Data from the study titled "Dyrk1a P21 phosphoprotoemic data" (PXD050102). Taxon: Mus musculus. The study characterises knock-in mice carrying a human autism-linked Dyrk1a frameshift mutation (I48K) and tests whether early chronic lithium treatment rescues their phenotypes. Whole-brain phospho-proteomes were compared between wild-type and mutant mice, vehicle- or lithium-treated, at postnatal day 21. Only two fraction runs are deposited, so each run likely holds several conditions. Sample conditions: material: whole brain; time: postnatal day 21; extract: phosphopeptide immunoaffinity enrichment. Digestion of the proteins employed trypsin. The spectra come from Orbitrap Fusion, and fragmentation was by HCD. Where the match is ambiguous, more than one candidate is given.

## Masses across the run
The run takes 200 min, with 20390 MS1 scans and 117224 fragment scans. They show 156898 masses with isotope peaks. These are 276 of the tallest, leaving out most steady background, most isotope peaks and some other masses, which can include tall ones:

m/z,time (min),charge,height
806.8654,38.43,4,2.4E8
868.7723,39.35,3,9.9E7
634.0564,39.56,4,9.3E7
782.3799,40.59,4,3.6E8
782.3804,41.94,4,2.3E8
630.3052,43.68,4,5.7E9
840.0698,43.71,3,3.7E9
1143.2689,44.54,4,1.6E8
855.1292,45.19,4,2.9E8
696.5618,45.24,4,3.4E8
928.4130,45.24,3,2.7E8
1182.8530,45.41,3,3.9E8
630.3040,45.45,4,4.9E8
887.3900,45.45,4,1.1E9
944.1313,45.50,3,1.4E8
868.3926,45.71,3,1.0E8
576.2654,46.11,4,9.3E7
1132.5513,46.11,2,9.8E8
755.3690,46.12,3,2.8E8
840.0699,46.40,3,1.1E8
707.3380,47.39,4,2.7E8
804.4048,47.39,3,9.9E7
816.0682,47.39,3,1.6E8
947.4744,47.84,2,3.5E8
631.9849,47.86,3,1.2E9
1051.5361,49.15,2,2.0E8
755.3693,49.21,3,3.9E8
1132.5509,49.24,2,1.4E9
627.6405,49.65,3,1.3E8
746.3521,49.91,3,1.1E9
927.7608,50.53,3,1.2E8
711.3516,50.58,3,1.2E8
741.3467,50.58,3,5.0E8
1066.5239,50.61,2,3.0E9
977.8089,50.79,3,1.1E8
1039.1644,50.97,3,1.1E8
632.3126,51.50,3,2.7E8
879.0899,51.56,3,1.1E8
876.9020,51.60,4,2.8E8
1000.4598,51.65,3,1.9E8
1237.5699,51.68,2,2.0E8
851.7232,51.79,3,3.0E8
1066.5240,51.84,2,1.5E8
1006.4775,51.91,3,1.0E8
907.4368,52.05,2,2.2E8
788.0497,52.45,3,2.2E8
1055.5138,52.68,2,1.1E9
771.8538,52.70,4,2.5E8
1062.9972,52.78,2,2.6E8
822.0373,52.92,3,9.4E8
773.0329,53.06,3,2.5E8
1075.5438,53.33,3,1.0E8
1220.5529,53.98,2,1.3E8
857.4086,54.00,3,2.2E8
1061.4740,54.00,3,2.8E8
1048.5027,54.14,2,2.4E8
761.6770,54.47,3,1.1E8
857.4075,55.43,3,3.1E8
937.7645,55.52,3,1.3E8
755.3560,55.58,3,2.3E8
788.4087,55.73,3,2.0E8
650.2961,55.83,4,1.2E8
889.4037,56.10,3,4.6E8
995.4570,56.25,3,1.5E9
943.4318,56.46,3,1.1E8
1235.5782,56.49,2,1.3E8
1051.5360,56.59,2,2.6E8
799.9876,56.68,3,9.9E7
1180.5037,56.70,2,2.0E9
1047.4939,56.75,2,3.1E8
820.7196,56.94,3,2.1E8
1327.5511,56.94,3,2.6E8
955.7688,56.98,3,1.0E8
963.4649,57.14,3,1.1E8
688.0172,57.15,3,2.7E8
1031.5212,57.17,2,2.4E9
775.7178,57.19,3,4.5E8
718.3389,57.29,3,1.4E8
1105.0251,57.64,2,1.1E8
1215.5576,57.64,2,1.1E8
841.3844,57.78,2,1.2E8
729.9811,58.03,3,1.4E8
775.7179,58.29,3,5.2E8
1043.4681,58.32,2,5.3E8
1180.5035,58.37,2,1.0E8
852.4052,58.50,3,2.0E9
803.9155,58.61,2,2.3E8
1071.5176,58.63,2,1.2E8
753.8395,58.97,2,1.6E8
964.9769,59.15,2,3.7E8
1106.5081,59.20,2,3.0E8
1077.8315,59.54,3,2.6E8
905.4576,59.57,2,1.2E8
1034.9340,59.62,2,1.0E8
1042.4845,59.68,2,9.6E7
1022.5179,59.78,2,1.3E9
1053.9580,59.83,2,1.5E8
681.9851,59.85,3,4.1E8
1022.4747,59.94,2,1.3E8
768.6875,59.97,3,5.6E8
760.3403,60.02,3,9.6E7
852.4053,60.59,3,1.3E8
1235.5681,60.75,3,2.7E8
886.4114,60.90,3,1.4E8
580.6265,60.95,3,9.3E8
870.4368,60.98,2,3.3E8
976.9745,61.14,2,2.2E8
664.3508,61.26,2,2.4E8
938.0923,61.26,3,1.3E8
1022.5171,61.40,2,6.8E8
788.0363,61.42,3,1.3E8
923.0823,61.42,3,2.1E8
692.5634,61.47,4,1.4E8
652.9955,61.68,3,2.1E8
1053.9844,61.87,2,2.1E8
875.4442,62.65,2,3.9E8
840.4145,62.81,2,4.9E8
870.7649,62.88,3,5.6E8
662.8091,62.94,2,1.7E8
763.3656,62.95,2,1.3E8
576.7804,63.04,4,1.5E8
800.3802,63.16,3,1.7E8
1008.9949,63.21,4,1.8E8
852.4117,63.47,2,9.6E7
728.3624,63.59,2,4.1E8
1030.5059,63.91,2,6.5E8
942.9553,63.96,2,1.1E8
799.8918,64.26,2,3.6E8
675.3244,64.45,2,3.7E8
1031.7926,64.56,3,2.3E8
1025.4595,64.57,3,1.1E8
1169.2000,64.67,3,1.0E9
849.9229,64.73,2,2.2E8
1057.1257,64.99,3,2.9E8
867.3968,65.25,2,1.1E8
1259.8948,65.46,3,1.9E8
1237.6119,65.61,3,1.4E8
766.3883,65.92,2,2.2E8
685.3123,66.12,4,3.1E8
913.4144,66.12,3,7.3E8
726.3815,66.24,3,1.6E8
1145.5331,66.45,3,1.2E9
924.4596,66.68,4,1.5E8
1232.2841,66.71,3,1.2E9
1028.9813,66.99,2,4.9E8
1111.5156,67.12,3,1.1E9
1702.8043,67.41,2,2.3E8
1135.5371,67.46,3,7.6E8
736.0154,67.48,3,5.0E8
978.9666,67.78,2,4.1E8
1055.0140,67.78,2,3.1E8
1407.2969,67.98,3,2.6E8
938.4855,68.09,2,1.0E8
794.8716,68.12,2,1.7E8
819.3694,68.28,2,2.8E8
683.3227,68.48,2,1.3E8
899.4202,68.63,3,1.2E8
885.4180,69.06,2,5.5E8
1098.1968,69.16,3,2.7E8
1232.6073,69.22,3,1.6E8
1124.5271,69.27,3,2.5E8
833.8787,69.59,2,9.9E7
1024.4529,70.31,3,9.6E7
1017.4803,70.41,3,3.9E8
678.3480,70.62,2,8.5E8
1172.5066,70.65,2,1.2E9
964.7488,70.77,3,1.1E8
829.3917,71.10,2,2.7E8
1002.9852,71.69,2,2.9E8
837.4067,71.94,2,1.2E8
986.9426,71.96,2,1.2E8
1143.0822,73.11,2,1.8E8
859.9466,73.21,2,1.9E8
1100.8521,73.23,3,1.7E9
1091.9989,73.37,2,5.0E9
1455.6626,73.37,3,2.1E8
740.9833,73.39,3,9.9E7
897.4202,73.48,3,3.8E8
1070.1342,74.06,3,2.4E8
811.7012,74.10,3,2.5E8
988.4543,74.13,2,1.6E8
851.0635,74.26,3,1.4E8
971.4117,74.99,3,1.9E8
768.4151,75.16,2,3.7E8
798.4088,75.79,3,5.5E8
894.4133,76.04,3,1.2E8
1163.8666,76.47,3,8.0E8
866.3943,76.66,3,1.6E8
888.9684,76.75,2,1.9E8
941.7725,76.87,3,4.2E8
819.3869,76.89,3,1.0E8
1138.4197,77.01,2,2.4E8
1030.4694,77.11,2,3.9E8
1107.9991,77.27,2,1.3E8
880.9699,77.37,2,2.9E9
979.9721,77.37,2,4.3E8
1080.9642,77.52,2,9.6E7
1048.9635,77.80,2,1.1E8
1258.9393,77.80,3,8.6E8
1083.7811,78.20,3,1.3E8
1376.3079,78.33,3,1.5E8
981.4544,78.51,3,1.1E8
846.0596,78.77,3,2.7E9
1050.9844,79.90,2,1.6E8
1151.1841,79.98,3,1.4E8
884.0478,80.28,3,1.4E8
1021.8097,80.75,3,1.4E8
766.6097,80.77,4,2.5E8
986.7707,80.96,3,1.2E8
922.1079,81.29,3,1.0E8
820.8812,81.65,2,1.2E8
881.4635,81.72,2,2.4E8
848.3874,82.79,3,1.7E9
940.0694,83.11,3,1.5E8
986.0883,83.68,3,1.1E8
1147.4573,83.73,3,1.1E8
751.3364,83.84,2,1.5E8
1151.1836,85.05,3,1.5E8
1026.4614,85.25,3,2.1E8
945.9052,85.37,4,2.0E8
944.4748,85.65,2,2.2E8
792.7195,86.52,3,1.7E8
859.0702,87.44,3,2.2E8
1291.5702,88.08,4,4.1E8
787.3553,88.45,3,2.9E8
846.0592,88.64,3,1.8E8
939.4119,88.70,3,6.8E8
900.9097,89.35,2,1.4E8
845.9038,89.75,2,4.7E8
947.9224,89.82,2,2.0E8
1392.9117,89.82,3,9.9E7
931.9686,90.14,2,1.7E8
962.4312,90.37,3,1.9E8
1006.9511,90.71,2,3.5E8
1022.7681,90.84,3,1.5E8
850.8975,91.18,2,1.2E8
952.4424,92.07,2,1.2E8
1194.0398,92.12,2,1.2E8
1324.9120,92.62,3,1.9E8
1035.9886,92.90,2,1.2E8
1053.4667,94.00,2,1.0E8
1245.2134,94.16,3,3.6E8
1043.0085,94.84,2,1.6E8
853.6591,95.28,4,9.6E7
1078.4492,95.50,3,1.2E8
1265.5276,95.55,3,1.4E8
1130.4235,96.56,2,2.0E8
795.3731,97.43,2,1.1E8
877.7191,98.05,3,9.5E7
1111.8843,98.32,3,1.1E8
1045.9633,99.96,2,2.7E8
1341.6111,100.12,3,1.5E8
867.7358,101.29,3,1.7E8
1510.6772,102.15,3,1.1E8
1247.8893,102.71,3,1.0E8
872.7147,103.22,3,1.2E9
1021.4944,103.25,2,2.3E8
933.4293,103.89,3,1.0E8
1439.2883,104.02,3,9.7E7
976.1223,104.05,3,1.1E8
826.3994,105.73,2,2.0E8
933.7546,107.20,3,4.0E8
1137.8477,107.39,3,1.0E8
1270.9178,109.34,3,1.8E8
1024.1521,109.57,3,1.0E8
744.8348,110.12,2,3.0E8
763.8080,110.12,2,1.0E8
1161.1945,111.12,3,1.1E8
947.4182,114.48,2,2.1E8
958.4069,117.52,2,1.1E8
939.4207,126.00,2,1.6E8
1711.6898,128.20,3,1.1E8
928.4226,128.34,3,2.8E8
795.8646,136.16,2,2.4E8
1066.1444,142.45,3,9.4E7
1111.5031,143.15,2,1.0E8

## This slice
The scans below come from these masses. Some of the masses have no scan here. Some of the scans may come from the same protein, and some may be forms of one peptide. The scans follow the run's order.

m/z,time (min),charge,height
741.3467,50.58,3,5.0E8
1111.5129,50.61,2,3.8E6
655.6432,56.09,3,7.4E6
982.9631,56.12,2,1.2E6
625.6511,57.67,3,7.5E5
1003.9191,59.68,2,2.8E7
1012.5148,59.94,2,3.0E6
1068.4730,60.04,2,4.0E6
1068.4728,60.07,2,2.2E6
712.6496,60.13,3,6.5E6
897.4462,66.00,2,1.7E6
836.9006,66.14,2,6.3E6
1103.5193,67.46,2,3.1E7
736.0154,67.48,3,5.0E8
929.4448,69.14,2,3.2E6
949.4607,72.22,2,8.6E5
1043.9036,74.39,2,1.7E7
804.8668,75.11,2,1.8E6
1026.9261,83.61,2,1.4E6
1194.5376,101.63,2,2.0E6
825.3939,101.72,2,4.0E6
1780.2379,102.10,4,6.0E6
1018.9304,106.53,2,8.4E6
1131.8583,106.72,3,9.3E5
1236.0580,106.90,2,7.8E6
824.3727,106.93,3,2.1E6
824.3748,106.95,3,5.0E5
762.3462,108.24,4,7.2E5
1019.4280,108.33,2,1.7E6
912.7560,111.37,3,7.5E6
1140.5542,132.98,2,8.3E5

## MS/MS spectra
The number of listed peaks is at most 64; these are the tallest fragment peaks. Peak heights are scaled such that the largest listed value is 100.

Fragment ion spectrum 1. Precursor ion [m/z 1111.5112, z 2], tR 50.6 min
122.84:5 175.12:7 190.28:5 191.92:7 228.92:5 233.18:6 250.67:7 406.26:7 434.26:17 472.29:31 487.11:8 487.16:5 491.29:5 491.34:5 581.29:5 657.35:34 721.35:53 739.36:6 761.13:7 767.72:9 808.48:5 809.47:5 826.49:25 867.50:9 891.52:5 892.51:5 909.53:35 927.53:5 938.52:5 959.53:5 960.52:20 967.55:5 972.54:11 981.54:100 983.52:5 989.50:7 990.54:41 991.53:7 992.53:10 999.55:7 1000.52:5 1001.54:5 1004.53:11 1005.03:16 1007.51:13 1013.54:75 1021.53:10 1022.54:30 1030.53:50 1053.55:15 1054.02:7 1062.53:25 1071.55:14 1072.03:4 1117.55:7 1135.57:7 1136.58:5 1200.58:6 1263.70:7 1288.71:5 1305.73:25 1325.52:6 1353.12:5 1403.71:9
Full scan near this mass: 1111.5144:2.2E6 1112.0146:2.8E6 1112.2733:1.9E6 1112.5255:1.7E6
Likeliest peptide: [+304.2071]-EM[+15.9949]GT[+79.9663]PLADT[+79.9663]PTRPVTR - good
Interpreted peaks:
- 175.12: y1+
- 406.26: a1+
- 434.26: b1+
- 472.29: y4+
- 581.29: b2+
- 721.35: b4-H3PO4+
- 808.48: y7-H2O+
- 809.47: y7-NH3+
- 826.49: y7+
- 909.53: y8-H3PO4+
- 989.50: y8-H2O+
- 1007.51: y8+
- 1062.53: prec-H3PO4++
- 1117.55: b8-H3PO4+
- 1305.73: y12-H3PO4+
- 1403.71: y12+

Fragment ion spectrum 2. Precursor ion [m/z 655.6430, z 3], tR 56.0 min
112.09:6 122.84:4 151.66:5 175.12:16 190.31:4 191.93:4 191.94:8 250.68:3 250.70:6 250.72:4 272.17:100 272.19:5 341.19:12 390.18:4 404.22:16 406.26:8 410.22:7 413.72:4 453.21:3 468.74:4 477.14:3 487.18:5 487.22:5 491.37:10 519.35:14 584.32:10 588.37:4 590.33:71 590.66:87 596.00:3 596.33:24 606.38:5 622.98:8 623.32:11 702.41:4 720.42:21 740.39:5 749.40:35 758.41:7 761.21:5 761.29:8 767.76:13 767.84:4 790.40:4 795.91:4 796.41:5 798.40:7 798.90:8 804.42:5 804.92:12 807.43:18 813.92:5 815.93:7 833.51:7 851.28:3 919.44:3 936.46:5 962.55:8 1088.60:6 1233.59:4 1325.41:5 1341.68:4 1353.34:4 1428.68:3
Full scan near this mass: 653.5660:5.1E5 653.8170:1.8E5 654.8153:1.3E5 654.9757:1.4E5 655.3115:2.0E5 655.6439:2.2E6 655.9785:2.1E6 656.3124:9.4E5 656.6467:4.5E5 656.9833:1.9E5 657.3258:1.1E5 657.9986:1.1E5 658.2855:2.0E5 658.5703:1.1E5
Likeliest peptide: [+304.2071]-TISNLEGS[+79.9663]PSRS[+79.9663]PR - good; [+304.2071]-TISNLEGS[+79.9663]PS[+79.9663]RSPR - speculative
Interpreted peaks (first sequence):
- 112.09: immonium R-NH3
- 175.12: y1+
- 272.17: y2+
- 341.19: y3-H3PO4+
- 390.18: y6++
- 406.26: b1+
- 453.21: y8-H3PO4++
- 519.35: b2+
- 584.32: y5-H3PO4+
- 588.37: b3-H2O+
- 606.38: b3+
- 622.98: prec-H3PO4+++
- 623.32: prec-H3PO4+++ isotope
- 702.41: b4-H2O+
- 720.42: b4+
- 833.51: b5+
- 962.55: b6+
- 1088.60: b8-H3PO4+

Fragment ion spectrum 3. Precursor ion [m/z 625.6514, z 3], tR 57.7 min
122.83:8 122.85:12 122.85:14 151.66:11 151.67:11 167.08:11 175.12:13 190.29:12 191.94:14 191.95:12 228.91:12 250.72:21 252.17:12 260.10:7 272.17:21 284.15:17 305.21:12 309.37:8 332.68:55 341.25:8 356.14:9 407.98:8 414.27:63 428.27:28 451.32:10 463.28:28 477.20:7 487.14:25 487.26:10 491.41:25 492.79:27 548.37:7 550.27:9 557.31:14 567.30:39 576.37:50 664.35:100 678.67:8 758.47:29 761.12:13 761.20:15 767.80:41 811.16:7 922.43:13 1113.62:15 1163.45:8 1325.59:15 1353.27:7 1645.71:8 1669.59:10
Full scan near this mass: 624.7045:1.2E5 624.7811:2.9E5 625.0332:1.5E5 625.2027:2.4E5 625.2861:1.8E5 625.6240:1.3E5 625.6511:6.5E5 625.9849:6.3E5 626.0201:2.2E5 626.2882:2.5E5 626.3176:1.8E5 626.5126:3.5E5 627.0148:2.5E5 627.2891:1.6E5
Likeliest peptide: [+304.2071]-SALLS[+79.9663]PEEPPASHR - firm
Interpreted peaks:
- 175.12: y1+
- 284.15: y5++
- 305.21: intact tag
- 332.68: y6++
- 356.14: int PEE
- 463.28: b2+
- 550.27: y5-NH3+
- 567.30: y5+
- 576.37: b3+
- 664.35: y6+
- 758.47: b5-H3PO4+
- 922.43: y8+
- 1113.62: b8-H3PO4+

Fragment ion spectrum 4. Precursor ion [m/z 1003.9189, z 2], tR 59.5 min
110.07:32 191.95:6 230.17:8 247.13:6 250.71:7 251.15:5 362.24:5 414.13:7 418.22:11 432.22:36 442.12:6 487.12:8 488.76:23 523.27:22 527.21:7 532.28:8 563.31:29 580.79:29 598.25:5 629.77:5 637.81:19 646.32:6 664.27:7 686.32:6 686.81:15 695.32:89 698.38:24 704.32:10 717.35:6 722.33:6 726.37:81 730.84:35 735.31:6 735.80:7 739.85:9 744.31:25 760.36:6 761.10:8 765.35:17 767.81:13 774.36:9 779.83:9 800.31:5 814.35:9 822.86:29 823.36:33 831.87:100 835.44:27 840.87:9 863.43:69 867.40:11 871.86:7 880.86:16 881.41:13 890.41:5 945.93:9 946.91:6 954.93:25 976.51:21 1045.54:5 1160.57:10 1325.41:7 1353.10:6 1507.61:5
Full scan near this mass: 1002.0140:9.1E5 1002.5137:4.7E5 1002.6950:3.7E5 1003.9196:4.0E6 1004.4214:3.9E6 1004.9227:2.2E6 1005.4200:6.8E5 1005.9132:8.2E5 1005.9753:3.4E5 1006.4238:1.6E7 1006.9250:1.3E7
Likeliest peptide: [+304.2071]-GSNYHLS[+79.9663]DNDASDVE - firm
Interpreted peaks:
- 110.07: immonium H
- 247.13: y2+
- 251.15: int HL
- 362.24: b1+
- 523.27: b7-H3PO4++
- 563.31: b3+
- 580.79: b8-H3PO4++
- 629.77: b8++
- 637.81: b9-H3PO4++
- 695.32: b10-H3PO4++
- 698.38: a4+
- 726.37: b4+
- 730.84: b11-H3PO4++
- 735.31: b10-H2O++
- 735.80: b10-NH3++
- 744.31: b10++
- 774.36: b12-H3PO4++
- 779.83: b11++
- 831.87: b13-H3PO4++
- 835.44: a5+
- 863.43: b5+
- 871.86: b13-H2O++
- 880.86: b13++
- 881.41: b14-H3PO4++
- 954.93: prec-H3PO4++
- 976.51: b6+
- 1045.54: b7-H3PO4+
- 1160.57: b8-H3PO4+

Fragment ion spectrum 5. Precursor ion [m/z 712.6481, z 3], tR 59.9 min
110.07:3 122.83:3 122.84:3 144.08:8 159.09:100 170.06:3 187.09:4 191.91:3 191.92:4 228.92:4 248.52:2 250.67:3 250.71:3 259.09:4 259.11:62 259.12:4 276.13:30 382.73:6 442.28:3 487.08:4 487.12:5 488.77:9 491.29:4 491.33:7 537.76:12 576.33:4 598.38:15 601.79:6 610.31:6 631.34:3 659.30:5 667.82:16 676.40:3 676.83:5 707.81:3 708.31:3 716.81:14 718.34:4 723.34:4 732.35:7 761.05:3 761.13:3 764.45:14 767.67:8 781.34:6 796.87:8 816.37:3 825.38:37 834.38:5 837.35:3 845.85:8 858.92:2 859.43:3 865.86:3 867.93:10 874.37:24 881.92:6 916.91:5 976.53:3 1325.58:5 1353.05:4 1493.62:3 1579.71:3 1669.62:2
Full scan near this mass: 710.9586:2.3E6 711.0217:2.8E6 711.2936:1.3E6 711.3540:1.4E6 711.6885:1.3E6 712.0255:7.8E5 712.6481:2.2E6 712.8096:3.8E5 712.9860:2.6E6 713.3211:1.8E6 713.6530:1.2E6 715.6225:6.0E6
Likeliest peptide: [+304.2071]-HRPS[+79.9663]PDQDDEEGIWA - firm
Interpreted peaks:
- 110.07: immonium H
- 159.09: immonium W
- 259.09: int EE
- 276.13: y2+
- 382.73: b4-H3PO4++
- 442.28: b1+
- 488.77: b6-H3PO4++
- 537.76: b6++
- 598.38: b2+
- 601.79: b7++
- 610.31: b8-H3PO4++
- 659.30: b8++
- 667.82: b9-H3PO4++
- 707.81: b9-H2O++
- 708.31: b9-H2O++ isotope
- 716.81: b9++
- 732.35: b10-H3PO4++
- 764.45: b4-H3PO4+
- 781.34: b10++
- 796.87: b11-H3PO4++
- 825.38: b12-H3PO4++
- 837.35: b11-NH3++
- 845.85: b11++
- 865.86: b12-NH3++
- 874.37: b12++
- 881.92: b13-H3PO4++
- 976.53: b6-H3PO4+

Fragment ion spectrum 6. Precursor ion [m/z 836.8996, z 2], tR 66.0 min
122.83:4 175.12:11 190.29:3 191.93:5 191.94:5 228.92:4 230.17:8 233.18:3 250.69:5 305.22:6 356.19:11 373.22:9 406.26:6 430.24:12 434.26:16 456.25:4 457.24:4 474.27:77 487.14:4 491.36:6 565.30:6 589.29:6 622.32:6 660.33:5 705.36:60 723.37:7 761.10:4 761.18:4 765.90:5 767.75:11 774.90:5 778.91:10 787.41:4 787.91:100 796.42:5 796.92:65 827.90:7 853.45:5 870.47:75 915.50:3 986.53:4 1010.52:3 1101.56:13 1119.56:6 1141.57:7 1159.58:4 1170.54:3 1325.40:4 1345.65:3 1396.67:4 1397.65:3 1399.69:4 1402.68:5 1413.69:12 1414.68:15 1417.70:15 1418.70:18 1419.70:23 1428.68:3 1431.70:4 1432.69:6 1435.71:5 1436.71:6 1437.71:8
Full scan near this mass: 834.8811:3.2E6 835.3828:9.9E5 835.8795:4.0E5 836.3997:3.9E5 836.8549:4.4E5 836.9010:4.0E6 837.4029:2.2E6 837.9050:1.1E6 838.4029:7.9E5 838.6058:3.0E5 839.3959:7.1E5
Likeliest peptide: [+304.2071]-EMGT[+79.9663]PLADTPTR - firm
Interpreted peaks:
- 175.12: y1+
- 305.22: intact tag
- 356.19: y3-NH3+
- 373.22: y3+
- 406.26: a1+
- 434.26: b1+
- 456.25: y4-H2O+
- 457.24: y4-NH3+
- 474.27: y4+
- 565.30: b2+
- 589.29: y5+
- 622.32: b3+
- 660.33: y6+
- 705.36: b4-H3PO4+
- 787.91: prec-H3PO4++
- 827.90: prec-H2O++
- 853.45: y8-NH3+
- 870.47: y8+
- 915.50: b6-H3PO4+
- 986.53: b7-H3PO4+
- 1010.52: y10-H3PO4+
- 1101.56: b8-H3PO4+
- 1141.57: y11-H3PO4+
- 1397.65: b10+

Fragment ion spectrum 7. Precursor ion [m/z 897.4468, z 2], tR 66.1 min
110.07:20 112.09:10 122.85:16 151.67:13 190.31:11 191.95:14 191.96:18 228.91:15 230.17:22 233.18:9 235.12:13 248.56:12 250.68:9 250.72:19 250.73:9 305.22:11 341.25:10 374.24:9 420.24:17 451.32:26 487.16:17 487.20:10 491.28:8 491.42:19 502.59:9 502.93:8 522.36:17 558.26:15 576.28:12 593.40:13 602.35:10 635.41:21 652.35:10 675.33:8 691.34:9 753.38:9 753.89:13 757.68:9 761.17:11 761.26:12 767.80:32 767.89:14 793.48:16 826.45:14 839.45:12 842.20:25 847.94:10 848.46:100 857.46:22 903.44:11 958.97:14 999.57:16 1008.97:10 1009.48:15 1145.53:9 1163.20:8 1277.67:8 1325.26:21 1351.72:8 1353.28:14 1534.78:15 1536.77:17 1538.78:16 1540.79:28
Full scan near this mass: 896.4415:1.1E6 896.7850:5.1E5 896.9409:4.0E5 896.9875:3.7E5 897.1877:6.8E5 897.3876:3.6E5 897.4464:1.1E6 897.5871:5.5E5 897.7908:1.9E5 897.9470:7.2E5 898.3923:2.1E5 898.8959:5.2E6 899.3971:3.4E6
Likeliest peptide: [+304.2071]-DAS[+79.9663]DVEAEAAK[+304.2071] - firm
Interpreted peaks:
- 305.22: intact tag
- 420.24: b1+
- 451.32: y1+
- 491.28: b2+
- 522.36: y2+
- 593.40: y3+
- 675.33: b4-H3PO4+
- 793.48: y5+
- 848.46: prec-H3PO4++
- 903.44: b6-H3PO4+

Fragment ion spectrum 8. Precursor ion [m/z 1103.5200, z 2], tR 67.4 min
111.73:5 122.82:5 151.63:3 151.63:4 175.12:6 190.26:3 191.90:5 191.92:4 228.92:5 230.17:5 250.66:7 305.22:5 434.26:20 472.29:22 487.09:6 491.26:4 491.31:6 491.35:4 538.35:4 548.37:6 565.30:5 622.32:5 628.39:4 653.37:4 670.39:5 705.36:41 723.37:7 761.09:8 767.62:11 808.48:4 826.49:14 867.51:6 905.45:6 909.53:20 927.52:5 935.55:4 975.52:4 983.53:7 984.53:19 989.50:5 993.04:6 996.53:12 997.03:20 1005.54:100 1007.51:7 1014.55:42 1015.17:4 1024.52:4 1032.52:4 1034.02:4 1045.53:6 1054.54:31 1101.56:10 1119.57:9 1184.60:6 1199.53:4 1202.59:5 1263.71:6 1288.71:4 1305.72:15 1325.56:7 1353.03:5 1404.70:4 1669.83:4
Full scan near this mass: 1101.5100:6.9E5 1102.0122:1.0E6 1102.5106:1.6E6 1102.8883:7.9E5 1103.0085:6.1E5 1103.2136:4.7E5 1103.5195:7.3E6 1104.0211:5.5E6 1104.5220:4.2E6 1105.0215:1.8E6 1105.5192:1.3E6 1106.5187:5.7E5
Compared with scan 1, this peptide measures about 15.98 Da lighter. The peaks in common include that scan's b1+, y1+, y4+, y7+ and y8+. Moved by the same mass: that scan's b2+ to 565.30.
Likeliest peptide: [+304.2071]-EMGT[+79.9663]PLADT[+79.9663]PTRPVTR - fair; [+304.2071]-EMGT[+79.9663]PLADTPT[+79.9663]RPVTR - speculative
Interpreted peaks (first sequence):
- 175.12: y1+
- 305.22: intact tag
- 434.26: b1+
- 472.29: y4+
- 565.30: b2+
- 622.32: b3+
- 628.39: y5+
- 653.37: y12-H3PO4++
- 705.36: b4-H3PO4+
- 808.48: y7-H2O+
- 826.49: y7+
- 909.53: y8-H3PO4+
- 989.50: y8-H2O+
- 1007.51: y8+
- 1054.54: prec-H3PO4++
- 1101.56: b8-H3PO4+
- 1199.53: b8+
- 1305.72: y12-H3PO4+

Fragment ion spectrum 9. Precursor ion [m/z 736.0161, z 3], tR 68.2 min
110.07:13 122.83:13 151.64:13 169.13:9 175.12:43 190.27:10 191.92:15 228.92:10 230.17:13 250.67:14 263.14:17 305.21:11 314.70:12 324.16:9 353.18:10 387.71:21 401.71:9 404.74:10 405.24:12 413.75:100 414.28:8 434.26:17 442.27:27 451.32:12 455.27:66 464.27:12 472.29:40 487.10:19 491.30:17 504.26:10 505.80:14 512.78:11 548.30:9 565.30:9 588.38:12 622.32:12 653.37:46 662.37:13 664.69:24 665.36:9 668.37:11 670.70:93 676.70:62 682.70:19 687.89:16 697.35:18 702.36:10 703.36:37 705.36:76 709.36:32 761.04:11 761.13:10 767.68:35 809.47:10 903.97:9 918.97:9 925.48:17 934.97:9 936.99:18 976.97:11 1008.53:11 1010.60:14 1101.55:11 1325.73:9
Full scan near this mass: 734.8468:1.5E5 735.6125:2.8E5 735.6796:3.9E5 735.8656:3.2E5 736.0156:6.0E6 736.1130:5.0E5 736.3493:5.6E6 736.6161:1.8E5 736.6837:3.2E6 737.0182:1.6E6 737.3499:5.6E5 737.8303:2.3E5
Against scan 1, the neutral mass is about 15.98 Da lighter. The peaks in common include that scan's b1+, y1+ and y4+. Moved by the same mass: scan 1's b2+ to 565.30.
Likeliest peptide: [+304.2071]-EMGT[+79.9663]PLADT[+79.9663]PTRPVTR - firm
Interpreted peaks:
- 175.12: y1+
- 305.21: intact tag
- 314.70: y5++
- 404.74: y7-H2O++
- 405.24: y7-NH3++
- 413.75: y7++
- 434.26: b1+
- 455.27: y4-NH3+
- 472.29: y4+
- 512.78: y9-H3PO4++
- 548.30: y10-H3PO4++
- 565.30: b2+
- 622.32: b3+
- 653.37: y12-H3PO4++
- 702.36: y12++
- 703.36: prec-H3PO4+++
- 705.36: b4-H3PO4+
- 809.47: y7-NH3+
- 1101.55: b8-H3PO4+

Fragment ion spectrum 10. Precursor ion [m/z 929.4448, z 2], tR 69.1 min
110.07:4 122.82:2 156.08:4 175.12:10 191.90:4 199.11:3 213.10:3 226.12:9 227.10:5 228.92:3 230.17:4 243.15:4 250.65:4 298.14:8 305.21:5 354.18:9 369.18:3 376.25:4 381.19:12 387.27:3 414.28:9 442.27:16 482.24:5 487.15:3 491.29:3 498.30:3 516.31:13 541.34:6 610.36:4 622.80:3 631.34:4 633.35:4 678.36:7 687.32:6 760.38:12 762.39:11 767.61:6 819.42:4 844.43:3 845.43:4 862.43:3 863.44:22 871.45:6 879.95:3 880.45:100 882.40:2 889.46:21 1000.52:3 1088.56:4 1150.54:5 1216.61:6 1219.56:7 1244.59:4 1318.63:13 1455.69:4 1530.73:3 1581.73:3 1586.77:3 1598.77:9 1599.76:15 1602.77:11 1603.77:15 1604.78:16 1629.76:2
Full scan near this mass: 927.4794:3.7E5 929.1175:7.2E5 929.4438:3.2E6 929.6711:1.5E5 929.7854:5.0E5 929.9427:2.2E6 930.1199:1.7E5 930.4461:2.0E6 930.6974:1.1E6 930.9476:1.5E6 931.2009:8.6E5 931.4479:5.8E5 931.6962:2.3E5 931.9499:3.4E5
Likeliest peptide: [+304.2071]-HVS[+79.9663]FQDEDEIVR - firm
Interpreted peaks:
- 110.07: immonium H
- 175.12: y1+
- 305.21: intact tag
- 387.27: y3+
- 414.28: a1+
- 442.27: b1+
- 498.30: y4-H2O+
- 516.31: y4+
- 541.34: b2+
- 610.36: b3-H3PO4+
- 622.80: b8-H3PO4++
- 631.34: y5+
- 687.32: b9-H3PO4++
- 760.38: y6+
- 880.45: prec-H3PO4++
- 1000.52: b6-H3PO4+
- 1150.54: y9+
- 1219.56: y10-H3PO4+
- 1244.59: b8-H3PO4+
- 1318.63: y11-H3PO4+

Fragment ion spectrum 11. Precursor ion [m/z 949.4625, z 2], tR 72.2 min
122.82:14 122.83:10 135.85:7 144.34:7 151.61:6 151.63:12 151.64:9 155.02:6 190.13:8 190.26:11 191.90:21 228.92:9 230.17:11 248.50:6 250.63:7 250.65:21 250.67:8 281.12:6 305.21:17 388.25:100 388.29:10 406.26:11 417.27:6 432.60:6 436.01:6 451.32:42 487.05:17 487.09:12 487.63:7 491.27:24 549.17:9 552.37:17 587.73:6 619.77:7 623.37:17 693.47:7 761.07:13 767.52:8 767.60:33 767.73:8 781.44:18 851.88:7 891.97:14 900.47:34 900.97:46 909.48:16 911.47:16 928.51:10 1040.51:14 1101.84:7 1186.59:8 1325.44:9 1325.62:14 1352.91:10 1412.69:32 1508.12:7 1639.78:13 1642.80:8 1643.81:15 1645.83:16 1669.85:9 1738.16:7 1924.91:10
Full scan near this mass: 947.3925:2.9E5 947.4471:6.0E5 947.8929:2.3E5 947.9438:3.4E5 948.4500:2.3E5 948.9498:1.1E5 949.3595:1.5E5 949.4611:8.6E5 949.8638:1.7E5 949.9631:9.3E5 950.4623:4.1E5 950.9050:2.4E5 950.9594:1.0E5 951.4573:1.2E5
Likeliest peptide: [+304.2071]-T[+79.9663]PEEEFSAGDK[+304.2071] - firm
Interpreted peaks:
- 305.21: intact tag
- 451.32: y1+
- 623.37: y3+
- 781.44: y5+
- 900.47: prec-H3PO4++
- 900.97: prec-H3PO4++ isotope
- 928.51: y6+
- 1186.59: y8+
- 1412.69: y10+

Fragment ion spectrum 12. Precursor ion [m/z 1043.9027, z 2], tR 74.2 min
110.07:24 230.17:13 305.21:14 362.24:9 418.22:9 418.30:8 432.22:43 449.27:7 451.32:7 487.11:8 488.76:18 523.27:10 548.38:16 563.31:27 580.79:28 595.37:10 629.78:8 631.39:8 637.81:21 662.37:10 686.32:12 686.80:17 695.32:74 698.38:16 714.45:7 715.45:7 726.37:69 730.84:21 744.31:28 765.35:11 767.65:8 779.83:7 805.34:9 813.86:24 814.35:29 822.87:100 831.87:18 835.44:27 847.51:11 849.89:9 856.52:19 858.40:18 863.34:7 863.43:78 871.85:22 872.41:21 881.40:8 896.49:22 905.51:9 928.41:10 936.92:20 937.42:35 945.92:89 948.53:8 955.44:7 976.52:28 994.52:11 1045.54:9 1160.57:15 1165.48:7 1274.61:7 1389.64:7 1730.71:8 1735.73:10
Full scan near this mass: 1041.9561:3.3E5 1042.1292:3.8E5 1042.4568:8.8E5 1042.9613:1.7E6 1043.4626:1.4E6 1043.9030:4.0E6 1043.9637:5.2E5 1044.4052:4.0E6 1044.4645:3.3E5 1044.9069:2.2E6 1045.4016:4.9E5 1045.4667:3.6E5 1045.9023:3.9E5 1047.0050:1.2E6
Compared with scan 4, the neutral mass is about 79.97 Da heavier. Recurring here: scan 4's b1+, b3+, b4+, b5+, b6+, b8++, b10++ and b11++.
Likeliest peptide: [+304.2071]-GSNYHLS[+79.9663]DNDAS[+79.9663]DVE - firm
Interpreted peaks:
- 110.07: immonium H
- 305.21: intact tag
- 362.24: b1+
- 449.27: b2+
- 523.27: b7-H3PO4++
- 563.31: b3+
- 580.79: b8-H3PO4++
- 629.78: b8++
- 637.81: b9-H3PO4++
- 686.80: b9++
- 695.32: b10-H3PO4++
- 698.38: a4+
- 726.37: b4+
- 730.84: b11-H3PO4++
- 744.31: b10++
- 779.83: b11++
- 835.44: a5+
- 863.43: b5+
- 871.85: b13-H3PO4++
- 948.53: a6+
- 976.52: b6+
- 1045.54: b7-H3PO4+
- 1160.57: b8-H3PO4+
- 1274.61: b9-H3PO4+
- 1389.64: b10-H3PO4+

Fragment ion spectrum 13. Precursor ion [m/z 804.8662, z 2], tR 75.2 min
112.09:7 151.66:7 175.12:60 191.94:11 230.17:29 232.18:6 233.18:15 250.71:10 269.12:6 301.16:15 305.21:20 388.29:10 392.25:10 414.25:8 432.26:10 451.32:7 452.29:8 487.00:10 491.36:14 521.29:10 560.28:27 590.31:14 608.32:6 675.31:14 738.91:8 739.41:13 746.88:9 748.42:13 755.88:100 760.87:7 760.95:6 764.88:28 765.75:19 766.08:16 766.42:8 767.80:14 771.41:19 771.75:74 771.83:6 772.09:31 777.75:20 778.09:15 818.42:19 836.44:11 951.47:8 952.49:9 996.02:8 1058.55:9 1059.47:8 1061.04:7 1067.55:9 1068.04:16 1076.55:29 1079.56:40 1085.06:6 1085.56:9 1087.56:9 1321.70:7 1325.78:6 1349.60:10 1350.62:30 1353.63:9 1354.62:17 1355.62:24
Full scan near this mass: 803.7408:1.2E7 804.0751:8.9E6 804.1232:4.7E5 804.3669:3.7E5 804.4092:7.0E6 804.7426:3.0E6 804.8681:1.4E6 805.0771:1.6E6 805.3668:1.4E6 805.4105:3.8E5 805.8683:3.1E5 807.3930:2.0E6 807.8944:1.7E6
Likeliest peptide: [+304.2071]-FSLS[+79.9663]DDQQER - tentative; [+304.2071]-FS[+79.9663]LSDDQQER - speculative
Interpreted peaks (first sequence):
- 112.09: immonium R-NH3
- 175.12: y1+
- 305.21: intact tag
- 452.29: b1+
- 560.28: y4+
- 675.31: y5+
- 755.88: prec-H3PO4++
- 836.44: b5-H3PO4+
- 951.47: b6-H3PO4+
- 1059.47: y9-H3PO4+

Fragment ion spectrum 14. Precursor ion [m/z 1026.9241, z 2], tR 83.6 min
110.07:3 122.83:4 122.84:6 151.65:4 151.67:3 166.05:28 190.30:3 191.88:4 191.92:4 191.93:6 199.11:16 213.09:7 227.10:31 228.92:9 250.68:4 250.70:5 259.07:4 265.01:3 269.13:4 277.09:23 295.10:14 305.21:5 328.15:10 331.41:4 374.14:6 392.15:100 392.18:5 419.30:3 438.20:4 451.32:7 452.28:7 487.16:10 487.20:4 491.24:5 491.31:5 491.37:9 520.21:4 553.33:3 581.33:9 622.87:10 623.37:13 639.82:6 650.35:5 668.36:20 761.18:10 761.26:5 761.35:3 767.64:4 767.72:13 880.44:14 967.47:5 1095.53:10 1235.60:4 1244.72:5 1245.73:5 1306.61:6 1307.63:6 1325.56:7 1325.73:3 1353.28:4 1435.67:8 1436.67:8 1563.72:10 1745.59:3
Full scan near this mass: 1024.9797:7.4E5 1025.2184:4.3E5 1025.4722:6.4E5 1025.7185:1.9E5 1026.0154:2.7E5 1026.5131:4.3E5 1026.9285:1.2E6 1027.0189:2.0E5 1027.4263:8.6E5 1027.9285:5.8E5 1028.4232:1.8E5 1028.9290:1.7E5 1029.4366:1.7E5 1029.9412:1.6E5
Likeliest peptide: [+304.2071]-FESPDSQAS[+79.9663]AEQPEM[+15.9949] - firm
Interpreted peaks:
- 166.05: y1+
- 199.11: int PE-CO
- 213.09: int PD
- 227.10: int PE
- 277.09: y2-H2O+
- 295.10: y2+
- 305.21: intact tag
- 328.15: y3-CH4SO+
- 374.14: y3-H2O+
- 392.15: y3+
- 452.28: b1+
- 520.21: y4+
- 553.33: a2+
- 581.33: b2+
- 650.35: b3-H2O+
- 668.36: b3+
- 880.44: b5+
- 967.47: b6+
- 1095.53: b7+
- 1235.60: b9-H3PO4+
- 1306.61: b10-H3PO4+
- 1307.63: b10-H3PO4+ isotope
- 1435.67: b11-H3PO4+
- 1436.67: b11-H3PO4+ isotope
- 1563.72: b12-H3PO4+

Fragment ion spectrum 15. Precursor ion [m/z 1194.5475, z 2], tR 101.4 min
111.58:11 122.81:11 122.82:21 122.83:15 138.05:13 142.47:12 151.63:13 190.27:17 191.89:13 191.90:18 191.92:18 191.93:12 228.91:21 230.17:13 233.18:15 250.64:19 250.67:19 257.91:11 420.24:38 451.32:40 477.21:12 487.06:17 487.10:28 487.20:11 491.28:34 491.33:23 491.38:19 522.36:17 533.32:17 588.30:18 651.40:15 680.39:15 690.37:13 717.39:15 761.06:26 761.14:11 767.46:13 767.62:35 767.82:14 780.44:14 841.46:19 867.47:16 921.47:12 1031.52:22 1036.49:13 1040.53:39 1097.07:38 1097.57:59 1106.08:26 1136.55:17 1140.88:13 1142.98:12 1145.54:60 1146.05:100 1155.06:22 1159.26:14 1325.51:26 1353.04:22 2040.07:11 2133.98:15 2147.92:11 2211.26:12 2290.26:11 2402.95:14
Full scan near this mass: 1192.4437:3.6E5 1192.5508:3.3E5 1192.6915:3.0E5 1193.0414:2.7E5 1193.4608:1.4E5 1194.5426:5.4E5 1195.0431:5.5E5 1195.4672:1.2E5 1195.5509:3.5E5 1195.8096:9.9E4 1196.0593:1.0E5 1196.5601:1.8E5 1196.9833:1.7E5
Likeliest peptide: [+304.2071]-DLFGS[+79.9663]DDEEESEEAK[+304.2071] - firm
Interpreted peaks:
- 420.24: b1+
- 451.32: y1+
- 522.36: y2+
- 533.32: b2+
- 651.40: y3+
- 680.39: b3+
- 780.44: y4+
- 867.47: y5+
- 921.47: b6-H3PO4+
- 1036.49: b7-H3PO4+
- 1145.54: prec-H3PO4++
- 1146.05: prec-H3PO4++ isotope

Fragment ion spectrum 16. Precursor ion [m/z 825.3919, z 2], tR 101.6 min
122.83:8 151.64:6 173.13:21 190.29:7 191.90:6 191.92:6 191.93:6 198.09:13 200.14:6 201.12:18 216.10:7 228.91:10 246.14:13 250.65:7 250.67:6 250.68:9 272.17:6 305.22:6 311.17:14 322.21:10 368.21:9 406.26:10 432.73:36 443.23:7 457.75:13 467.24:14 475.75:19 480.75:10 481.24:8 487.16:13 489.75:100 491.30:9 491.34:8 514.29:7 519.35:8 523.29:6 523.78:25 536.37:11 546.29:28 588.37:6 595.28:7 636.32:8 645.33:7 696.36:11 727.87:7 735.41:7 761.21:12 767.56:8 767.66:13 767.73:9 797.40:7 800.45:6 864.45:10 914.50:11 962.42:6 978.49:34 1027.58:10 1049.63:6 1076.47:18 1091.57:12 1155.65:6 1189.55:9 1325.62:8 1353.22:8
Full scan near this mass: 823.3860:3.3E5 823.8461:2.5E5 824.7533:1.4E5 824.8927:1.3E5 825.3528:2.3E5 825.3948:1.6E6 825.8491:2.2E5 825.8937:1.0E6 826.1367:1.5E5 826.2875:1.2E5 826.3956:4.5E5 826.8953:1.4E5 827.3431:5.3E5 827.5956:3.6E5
Likeliest peptide: [+304.2071]-TLS[+79.9663]M[+15.9949]ENIQSLN - firm
Interpreted peaks:
- 246.14: y2+
- 305.22: intact tag
- 406.26: b1+
- 443.23: y4-H2O+
- 519.35: b2+
- 588.37: b3-H3PO4+
- 735.41: b4-H3PO4+
- 864.45: b5-H3PO4+
- 962.42: b5+
- 978.49: b6-H3PO4+
- 1076.47: b6+
- 1091.57: b7-H3PO4+
- 1189.55: b7+

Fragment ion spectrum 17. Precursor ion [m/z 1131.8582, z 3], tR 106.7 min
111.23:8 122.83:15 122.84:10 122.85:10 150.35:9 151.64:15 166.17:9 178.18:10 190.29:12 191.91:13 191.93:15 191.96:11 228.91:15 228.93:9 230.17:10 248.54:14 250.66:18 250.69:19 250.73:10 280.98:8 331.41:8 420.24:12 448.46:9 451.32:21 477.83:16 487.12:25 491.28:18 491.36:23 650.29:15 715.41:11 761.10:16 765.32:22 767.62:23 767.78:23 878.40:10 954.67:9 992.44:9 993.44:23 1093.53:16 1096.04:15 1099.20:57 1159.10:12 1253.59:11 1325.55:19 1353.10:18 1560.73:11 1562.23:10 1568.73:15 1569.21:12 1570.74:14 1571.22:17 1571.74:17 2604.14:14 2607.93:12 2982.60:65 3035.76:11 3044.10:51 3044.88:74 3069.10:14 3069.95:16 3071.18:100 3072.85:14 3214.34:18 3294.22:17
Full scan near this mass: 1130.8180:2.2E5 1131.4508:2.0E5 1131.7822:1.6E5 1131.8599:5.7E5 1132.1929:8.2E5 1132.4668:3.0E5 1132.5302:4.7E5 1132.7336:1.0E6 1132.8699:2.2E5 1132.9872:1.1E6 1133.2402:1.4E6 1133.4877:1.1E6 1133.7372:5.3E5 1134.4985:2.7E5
Likeliest peptide: [+304.2071]-DDDDIDLFGS[+79.9663]DDEEESEEAK[+304.2071]K[+304.2071] - tentative; [+304.2071]-DDDDIDLFGSDDEEES[+79.9663]EEAK[+304.2071]K[+304.2071] - tentative
Interpreted peaks (first sequence):
- 420.24: b1+
- 451.32: y1+
- 477.83: y3++
- 650.29: b3+
- 765.32: b4+
- 878.40: b5+
- 954.67: y3+
- 993.44: b6+
- 1099.20: prec-H3PO4+++
- 1253.59: b8+

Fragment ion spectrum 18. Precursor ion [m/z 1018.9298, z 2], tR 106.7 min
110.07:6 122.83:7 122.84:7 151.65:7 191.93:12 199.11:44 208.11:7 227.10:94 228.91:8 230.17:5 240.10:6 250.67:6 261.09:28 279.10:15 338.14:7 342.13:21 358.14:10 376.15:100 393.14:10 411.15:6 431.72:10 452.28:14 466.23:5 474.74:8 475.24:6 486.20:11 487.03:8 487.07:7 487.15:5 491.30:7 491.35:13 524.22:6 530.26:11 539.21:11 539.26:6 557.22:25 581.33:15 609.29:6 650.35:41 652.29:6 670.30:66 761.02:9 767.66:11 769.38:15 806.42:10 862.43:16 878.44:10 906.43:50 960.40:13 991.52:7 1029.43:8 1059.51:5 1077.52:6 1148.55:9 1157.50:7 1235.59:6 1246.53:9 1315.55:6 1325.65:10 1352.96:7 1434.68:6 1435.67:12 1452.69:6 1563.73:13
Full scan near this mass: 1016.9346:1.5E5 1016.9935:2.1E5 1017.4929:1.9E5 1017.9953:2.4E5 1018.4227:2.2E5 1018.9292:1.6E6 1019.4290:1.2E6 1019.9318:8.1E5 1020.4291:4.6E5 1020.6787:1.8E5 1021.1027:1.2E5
Compared with scan 14, the neutral mass is about 15.99 Da lighter. Recurring here: scan 14's b1+ and b2+. Moved by the same mass: that scan's y2+ to 279.10, y3+ to 376.15.
Likeliest peptide: [+304.2071]-FES[+79.9663]PDSQASAEQPEM - firm
Interpreted peaks:
- 261.09: y2-H2O+
- 279.10: y2+
- 358.14: y3-H2O+
- 376.15: y3+
- 452.28: b1+
- 486.20: y4-H2O+
- 581.33: b2+
- 650.35: b3-H3PO4+
- 862.43: b5-H3PO4+
- 960.40: b5+
- 1029.43: b6-H2O+
- 1077.52: b7-H3PO4+
- 1148.55: b8-H3PO4+
- 1235.59: b9-H3PO4+
- 1246.53: b8+
- 1315.55: b9-H2O+
- 1435.67: b11-H3PO4+
- 1563.73: b12-H3PO4+

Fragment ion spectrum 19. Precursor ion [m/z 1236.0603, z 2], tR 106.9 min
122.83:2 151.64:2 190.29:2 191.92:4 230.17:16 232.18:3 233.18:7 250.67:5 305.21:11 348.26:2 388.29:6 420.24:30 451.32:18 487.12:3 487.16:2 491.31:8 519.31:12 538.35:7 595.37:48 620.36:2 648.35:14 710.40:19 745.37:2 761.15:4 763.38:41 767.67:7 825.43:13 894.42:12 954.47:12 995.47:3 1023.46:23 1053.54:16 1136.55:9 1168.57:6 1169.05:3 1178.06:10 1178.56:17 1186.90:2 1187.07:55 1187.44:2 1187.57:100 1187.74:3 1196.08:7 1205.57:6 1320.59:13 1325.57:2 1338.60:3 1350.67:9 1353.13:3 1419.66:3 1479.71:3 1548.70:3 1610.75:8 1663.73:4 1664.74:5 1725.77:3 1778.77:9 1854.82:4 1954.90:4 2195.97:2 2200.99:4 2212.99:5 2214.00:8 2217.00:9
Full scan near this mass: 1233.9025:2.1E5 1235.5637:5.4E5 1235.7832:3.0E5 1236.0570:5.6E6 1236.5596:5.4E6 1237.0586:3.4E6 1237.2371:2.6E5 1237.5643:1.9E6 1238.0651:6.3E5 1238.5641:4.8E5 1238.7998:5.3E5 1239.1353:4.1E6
Likeliest peptide: [+304.2071]-DVEDMELS[+79.9663]DVEDDGSK[+304.2071] - firm
Interpreted peaks:
- 305.21: intact tag
- 420.24: b1+
- 451.32: y1+
- 519.31: b2+
- 538.35: y2+
- 595.37: y3+
- 620.36: a3+
- 648.35: b3+
- 710.40: y4+
- 745.37: b4-H2O+
- 763.38: b4+
- 825.43: y5+
- 894.42: b5+
- 954.47: y6+
- 995.47: a6+
- 1023.46: b6+
- 1053.54: y7+
- 1136.55: b7+
- 1168.57: y8+
- 1187.07: prec-H3PO4++
- 1187.57: prec-H3PO4++ isotope
- 1205.57: b8-H3PO4+
- 1320.59: b9-H3PO4+
- 1350.67: y10-H3PO4+
- 1419.66: b10-H3PO4+
- 1479.71: y11-H3PO4+
- 1548.70: b11-H3PO4+
- 1610.75: y12-H3PO4+
- 1663.73: b12-H3PO4+
- 1664.74: b12-H3PO4+ isotope
- 1725.77: y13-H3PO4+
- 1778.77: b13-H3PO4+
- 1854.82: y14-H3PO4+

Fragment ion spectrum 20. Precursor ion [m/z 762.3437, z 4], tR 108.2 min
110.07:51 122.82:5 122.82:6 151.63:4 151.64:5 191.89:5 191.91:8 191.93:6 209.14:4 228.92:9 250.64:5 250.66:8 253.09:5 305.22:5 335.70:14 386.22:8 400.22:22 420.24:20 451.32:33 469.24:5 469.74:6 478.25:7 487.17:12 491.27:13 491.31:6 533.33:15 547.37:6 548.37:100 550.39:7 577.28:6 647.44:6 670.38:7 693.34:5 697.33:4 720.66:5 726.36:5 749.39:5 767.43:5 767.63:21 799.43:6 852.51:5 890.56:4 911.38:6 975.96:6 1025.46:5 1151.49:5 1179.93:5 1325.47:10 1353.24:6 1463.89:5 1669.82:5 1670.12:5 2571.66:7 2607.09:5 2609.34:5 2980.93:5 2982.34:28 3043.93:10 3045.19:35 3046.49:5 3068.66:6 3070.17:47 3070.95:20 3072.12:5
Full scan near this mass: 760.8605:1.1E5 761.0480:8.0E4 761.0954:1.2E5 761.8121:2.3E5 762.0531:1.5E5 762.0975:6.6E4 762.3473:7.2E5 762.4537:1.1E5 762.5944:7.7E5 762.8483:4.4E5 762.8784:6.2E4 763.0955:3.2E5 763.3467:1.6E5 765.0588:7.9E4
Likeliest peptide: [+304.2071]-DLHESS[+79.9663]FS[+79.9663]LS[+79.9663]GSQIDDHVPK[+304.2071] - speculative; [+304.2071]-DLHES[+79.9663]SFS[+79.9663]LS[+79.9663]GSQIDDHVPK[+304.2071] - speculative; [+304.2071]-DLHESS[+79.9663]FSLS[+79.9663]GS[+79.9663]QIDDHVPK[+304.2071] - speculative; [+304.2071]-DLHES[+79.9663]SFSLS[+79.9663]GS[+79.9663]QIDDHVPK[+304.2071] - speculative
Interpreted peaks (first sequence):
- 110.07: immonium H
- 253.09: int DH
- 305.22: intact tag
- 335.70: b3++
- 400.22: b4++
- 420.24: b1+
- 451.32: y1+
- 478.25: b6-H3PO4++
- 533.33: b2+
- 548.37: y2+
- 647.44: y3+
- 670.38: b3+
- 799.43: b4+
- 911.38: b13-H3PO4++

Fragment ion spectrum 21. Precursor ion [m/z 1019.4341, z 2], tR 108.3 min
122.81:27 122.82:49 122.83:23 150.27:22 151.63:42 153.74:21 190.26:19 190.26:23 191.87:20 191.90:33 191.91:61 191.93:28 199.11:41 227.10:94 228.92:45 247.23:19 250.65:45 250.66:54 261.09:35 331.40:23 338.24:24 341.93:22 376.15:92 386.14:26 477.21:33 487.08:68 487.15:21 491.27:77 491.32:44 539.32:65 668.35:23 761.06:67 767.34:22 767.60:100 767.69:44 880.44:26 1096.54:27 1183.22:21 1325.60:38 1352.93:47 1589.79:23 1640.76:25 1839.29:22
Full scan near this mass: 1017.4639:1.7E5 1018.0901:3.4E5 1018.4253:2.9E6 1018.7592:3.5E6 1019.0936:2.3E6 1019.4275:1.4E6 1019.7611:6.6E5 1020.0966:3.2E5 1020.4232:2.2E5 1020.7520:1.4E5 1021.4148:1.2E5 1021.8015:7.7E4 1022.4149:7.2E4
Likeliest peptide: [+304.2071]-FESPDSQAS[+79.9663]AEQPEM isolated at M+1 - speculative; [+304.2071]-FESPDS[+79.9663]QASAEQPEM isolated at M+1 - speculative
Interpreted peaks (first sequence):
- 261.09: y2-H2O+
- 376.15: y3+
- 668.35: b3+
- 880.44: b5+

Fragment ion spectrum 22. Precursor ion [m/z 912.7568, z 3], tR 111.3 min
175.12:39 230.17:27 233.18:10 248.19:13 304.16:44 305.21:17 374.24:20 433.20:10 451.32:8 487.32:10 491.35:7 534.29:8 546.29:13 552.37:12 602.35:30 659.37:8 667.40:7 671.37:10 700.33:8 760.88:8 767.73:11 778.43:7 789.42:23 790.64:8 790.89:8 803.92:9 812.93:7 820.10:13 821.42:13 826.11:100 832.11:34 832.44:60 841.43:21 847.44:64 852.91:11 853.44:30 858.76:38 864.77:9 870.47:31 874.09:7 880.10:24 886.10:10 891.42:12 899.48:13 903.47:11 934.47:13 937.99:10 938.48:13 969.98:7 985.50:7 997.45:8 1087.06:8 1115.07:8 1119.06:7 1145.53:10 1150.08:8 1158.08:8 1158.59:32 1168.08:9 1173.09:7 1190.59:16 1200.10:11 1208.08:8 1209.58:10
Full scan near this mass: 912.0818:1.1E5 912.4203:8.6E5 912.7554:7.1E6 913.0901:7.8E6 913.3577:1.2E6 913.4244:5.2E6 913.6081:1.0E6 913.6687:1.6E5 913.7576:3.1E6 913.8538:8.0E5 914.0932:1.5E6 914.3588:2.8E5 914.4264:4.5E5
Likeliest peptide: [+304.2071]-S[+79.9663]LDS[+79.9663]LDK[+304.2071]C[+57.0215]DM[+15.9949]QILEER - firm
Interpreted peaks:
- 175.12: y1+
- 304.16: y2+
- 305.21: intact tag
- 433.20: y3+
- 487.32: b2-H3PO4+
- 546.29: y4+
- 602.35: b3-H3PO4+
- 659.37: y5+
- 700.33: b3+
- 789.42: y10-CH4SO++
- 821.42: y10++
- 852.91: b9-H3PO4++
- 870.47: y7-CH4SO+
- 880.10: prec-H3PO4+++
- 891.42: prec-CH4SO+++
- 934.47: y7+
- 969.98: y13-H3PO4++
- 985.50: y8-CH4SO+
- 997.45: b6-H3PO4+
- 1145.53: y9-CH4SO+

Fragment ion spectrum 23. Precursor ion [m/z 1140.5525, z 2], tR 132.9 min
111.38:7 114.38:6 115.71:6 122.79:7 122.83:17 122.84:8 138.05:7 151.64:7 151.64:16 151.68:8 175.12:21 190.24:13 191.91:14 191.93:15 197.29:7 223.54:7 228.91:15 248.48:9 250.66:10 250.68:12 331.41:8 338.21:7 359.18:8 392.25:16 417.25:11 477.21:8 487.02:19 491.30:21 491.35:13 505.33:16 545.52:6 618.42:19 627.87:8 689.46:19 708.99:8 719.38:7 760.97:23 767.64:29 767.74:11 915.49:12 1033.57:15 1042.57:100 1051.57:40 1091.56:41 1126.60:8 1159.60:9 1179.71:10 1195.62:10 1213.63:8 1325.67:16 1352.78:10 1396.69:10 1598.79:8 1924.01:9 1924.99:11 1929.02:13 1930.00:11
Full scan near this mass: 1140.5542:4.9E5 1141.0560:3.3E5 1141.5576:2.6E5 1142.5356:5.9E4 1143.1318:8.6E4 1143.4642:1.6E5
Likeliest peptide: [+304.2071]-SLLAAES[+79.9663]AAS[+79.9663]LQGAELER - good
Interpreted peaks:
- 175.12: y1+
- 392.25: b1+
- 417.25: y3+
- 505.33: b2+
- 618.42: b3+
- 689.46: b4+
- 915.49: y8+
- 1091.56: prec-H3PO4++
- 1126.60: y11-H3PO4+

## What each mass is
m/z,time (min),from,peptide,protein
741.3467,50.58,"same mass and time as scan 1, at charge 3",[+304.2071]-EM[+15.9949]GT[+79.9663]PLADT[+79.9663]PTRPVTR,Dpysl5
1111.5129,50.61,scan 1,[+304.2071]-EM[+15.9949]GT[+79.9663]PLADT[+79.9663]PTRPVTR,Dpysl5
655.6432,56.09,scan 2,[+304.2071]-TISNLEGS[+79.9663]PSRS[+79.9663]PR (site uncertain),Erc2
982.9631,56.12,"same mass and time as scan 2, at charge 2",[+304.2071]-TISNLEGS[+79.9663]PSRS[+79.9663]PR (site uncertain),Erc2
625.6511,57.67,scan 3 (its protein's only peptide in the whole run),[+304.2071]-SALLS[+79.9663]PEEPPASHR,Atp13a1 (rests on one peptide)
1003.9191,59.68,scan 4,[+304.2071]-GSNYHLS[+79.9663]DNDASDVE,Slc2a13
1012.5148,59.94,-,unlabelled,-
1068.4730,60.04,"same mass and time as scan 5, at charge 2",[+304.2071]-HRPS[+79.9663]PDQDDEEGIWA,Erc2
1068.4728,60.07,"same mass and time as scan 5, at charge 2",[+304.2071]-HRPS[+79.9663]PDQDDEEGIWA,Erc2
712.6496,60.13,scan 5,[+304.2071]-HRPS[+79.9663]PDQDDEEGIWA,Erc2
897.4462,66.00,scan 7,[+304.2071]-DAS[+79.9663]DVEAEAAK[+304.2071],Ankrd11
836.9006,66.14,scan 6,[+304.2071]-EMGT[+79.9663]PLADTPTR,Dpysl5
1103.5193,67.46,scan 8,[+304.2071]-EMGT[+79.9663]PLADT[+79.9663]PTRPVTR (site uncertain),Dpysl5
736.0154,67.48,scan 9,[+304.2071]-EMGT[+79.9663]PLADT[+79.9663]PTRPVTR,Dpysl5
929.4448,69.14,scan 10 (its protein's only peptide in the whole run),[+304.2071]-HVS[+79.9663]FQDEDEIVR,Spred1 (rests on one peptide)
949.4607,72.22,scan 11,[+304.2071]-T[+79.9663]PEEEFSAGDK[+304.2071],Ankrd11
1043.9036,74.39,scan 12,[+304.2071]-GSNYHLS[+79.9663]DNDAS[+79.9663]DVE,Slc2a13
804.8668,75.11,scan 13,[+304.2071]-FSLS[+79.9663]DDQQER (only a guess),"Ankrd11, if the peptide is right"
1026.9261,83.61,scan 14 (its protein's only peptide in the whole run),[+304.2071]-FESPDSQAS[+79.9663]AEQPEM[+15.9949],Vps26a (rests on one peptide)
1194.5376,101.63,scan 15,[+304.2071]-DLFGS[+79.9663]DDEEESEEAK[+304.2071],Eef1b
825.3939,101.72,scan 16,[+304.2071]-TLS[+79.9663]M[+15.9949]ENIQSLN,Erc2 (or a close relative)
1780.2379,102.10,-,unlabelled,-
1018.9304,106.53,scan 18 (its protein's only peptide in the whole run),[+304.2071]-FES[+79.9663]PDSQASAEQPEM,Vps26a (rests on one peptide)
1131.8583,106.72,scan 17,[+304.2071]-DDDDIDLFGS[+79.9663]DDEEESEEAK[+304.2071]K[+304.2071] (site uncertain),Eef1b
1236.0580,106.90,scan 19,[+304.2071]-DVEDMELS[+79.9663]DVEDDGSK[+304.2071],Rprd2
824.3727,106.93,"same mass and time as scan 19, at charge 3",[+304.2071]-DVEDMELS[+79.9663]DVEDDGSK[+304.2071],Rprd2
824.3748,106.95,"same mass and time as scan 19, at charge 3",[+304.2071]-DVEDMELS[+79.9663]DVEDDGSK[+304.2071],Rprd2
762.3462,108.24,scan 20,[+304.2071]-DLHESS[+79.9663]FS[+79.9663]LS[+79.9663]GSQIDDHVPK[+304.2071] (only a guess),"Dpysl5, if the peptide is right"
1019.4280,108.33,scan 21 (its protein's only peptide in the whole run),[+304.2071]-FESPDSQAS[+79.9663]AEQPEM isolated at M+1 (only a guess),"Vps26a, if the peptide is right (rests on one peptide)"
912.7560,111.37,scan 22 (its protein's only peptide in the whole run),[+304.2071]-S[+79.9663]LDS[+79.9663]LDK[+304.2071]C[+57.0215]DM[+15.9949]QILEER,Fry (rests on one peptide)
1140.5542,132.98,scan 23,[+304.2071]-SLLAAES[+79.9663]AAS[+79.9663]LQGAELER,Slc2a13

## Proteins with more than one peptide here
- Scans 1, 6, 8 and 9: 2 peptides of Dihydropyrimidinase-related protein 5 (Dpysl5, Q9EQF6). These scans cover residues 506-521 of its 564 residues. Scan 20 may belong here too.
- Scans 2, 5 and 16: 3 peptides of ERC protein 2 (Erc2, Q6PH08). These scans cover residues 7-20, 43-53 and 943-957 of its 957 residues. 1 of the peptides could also come from a close relative.
- Scans 4, 12 and 23: 2 peptides of Proton myo-inositol cotransporter (Slc2a13, Q3UHK1). These scans cover residues 38-55 and 623-637 of its 637 residues.
- Scans 7 and 11: 2 peptides of Ankyrin repeat domain-containing protein 11 (Ankrd11, E9Q4F7). These scans cover residues 1783-1793 and 2137-2147 of its 2643 residues. Scan 13 may belong here too.
- Scans 15 and 17: 2 peptides of Elongation factor 1-beta (Eef1b, O70251). These scans cover residues 97-117 of its 225 residues.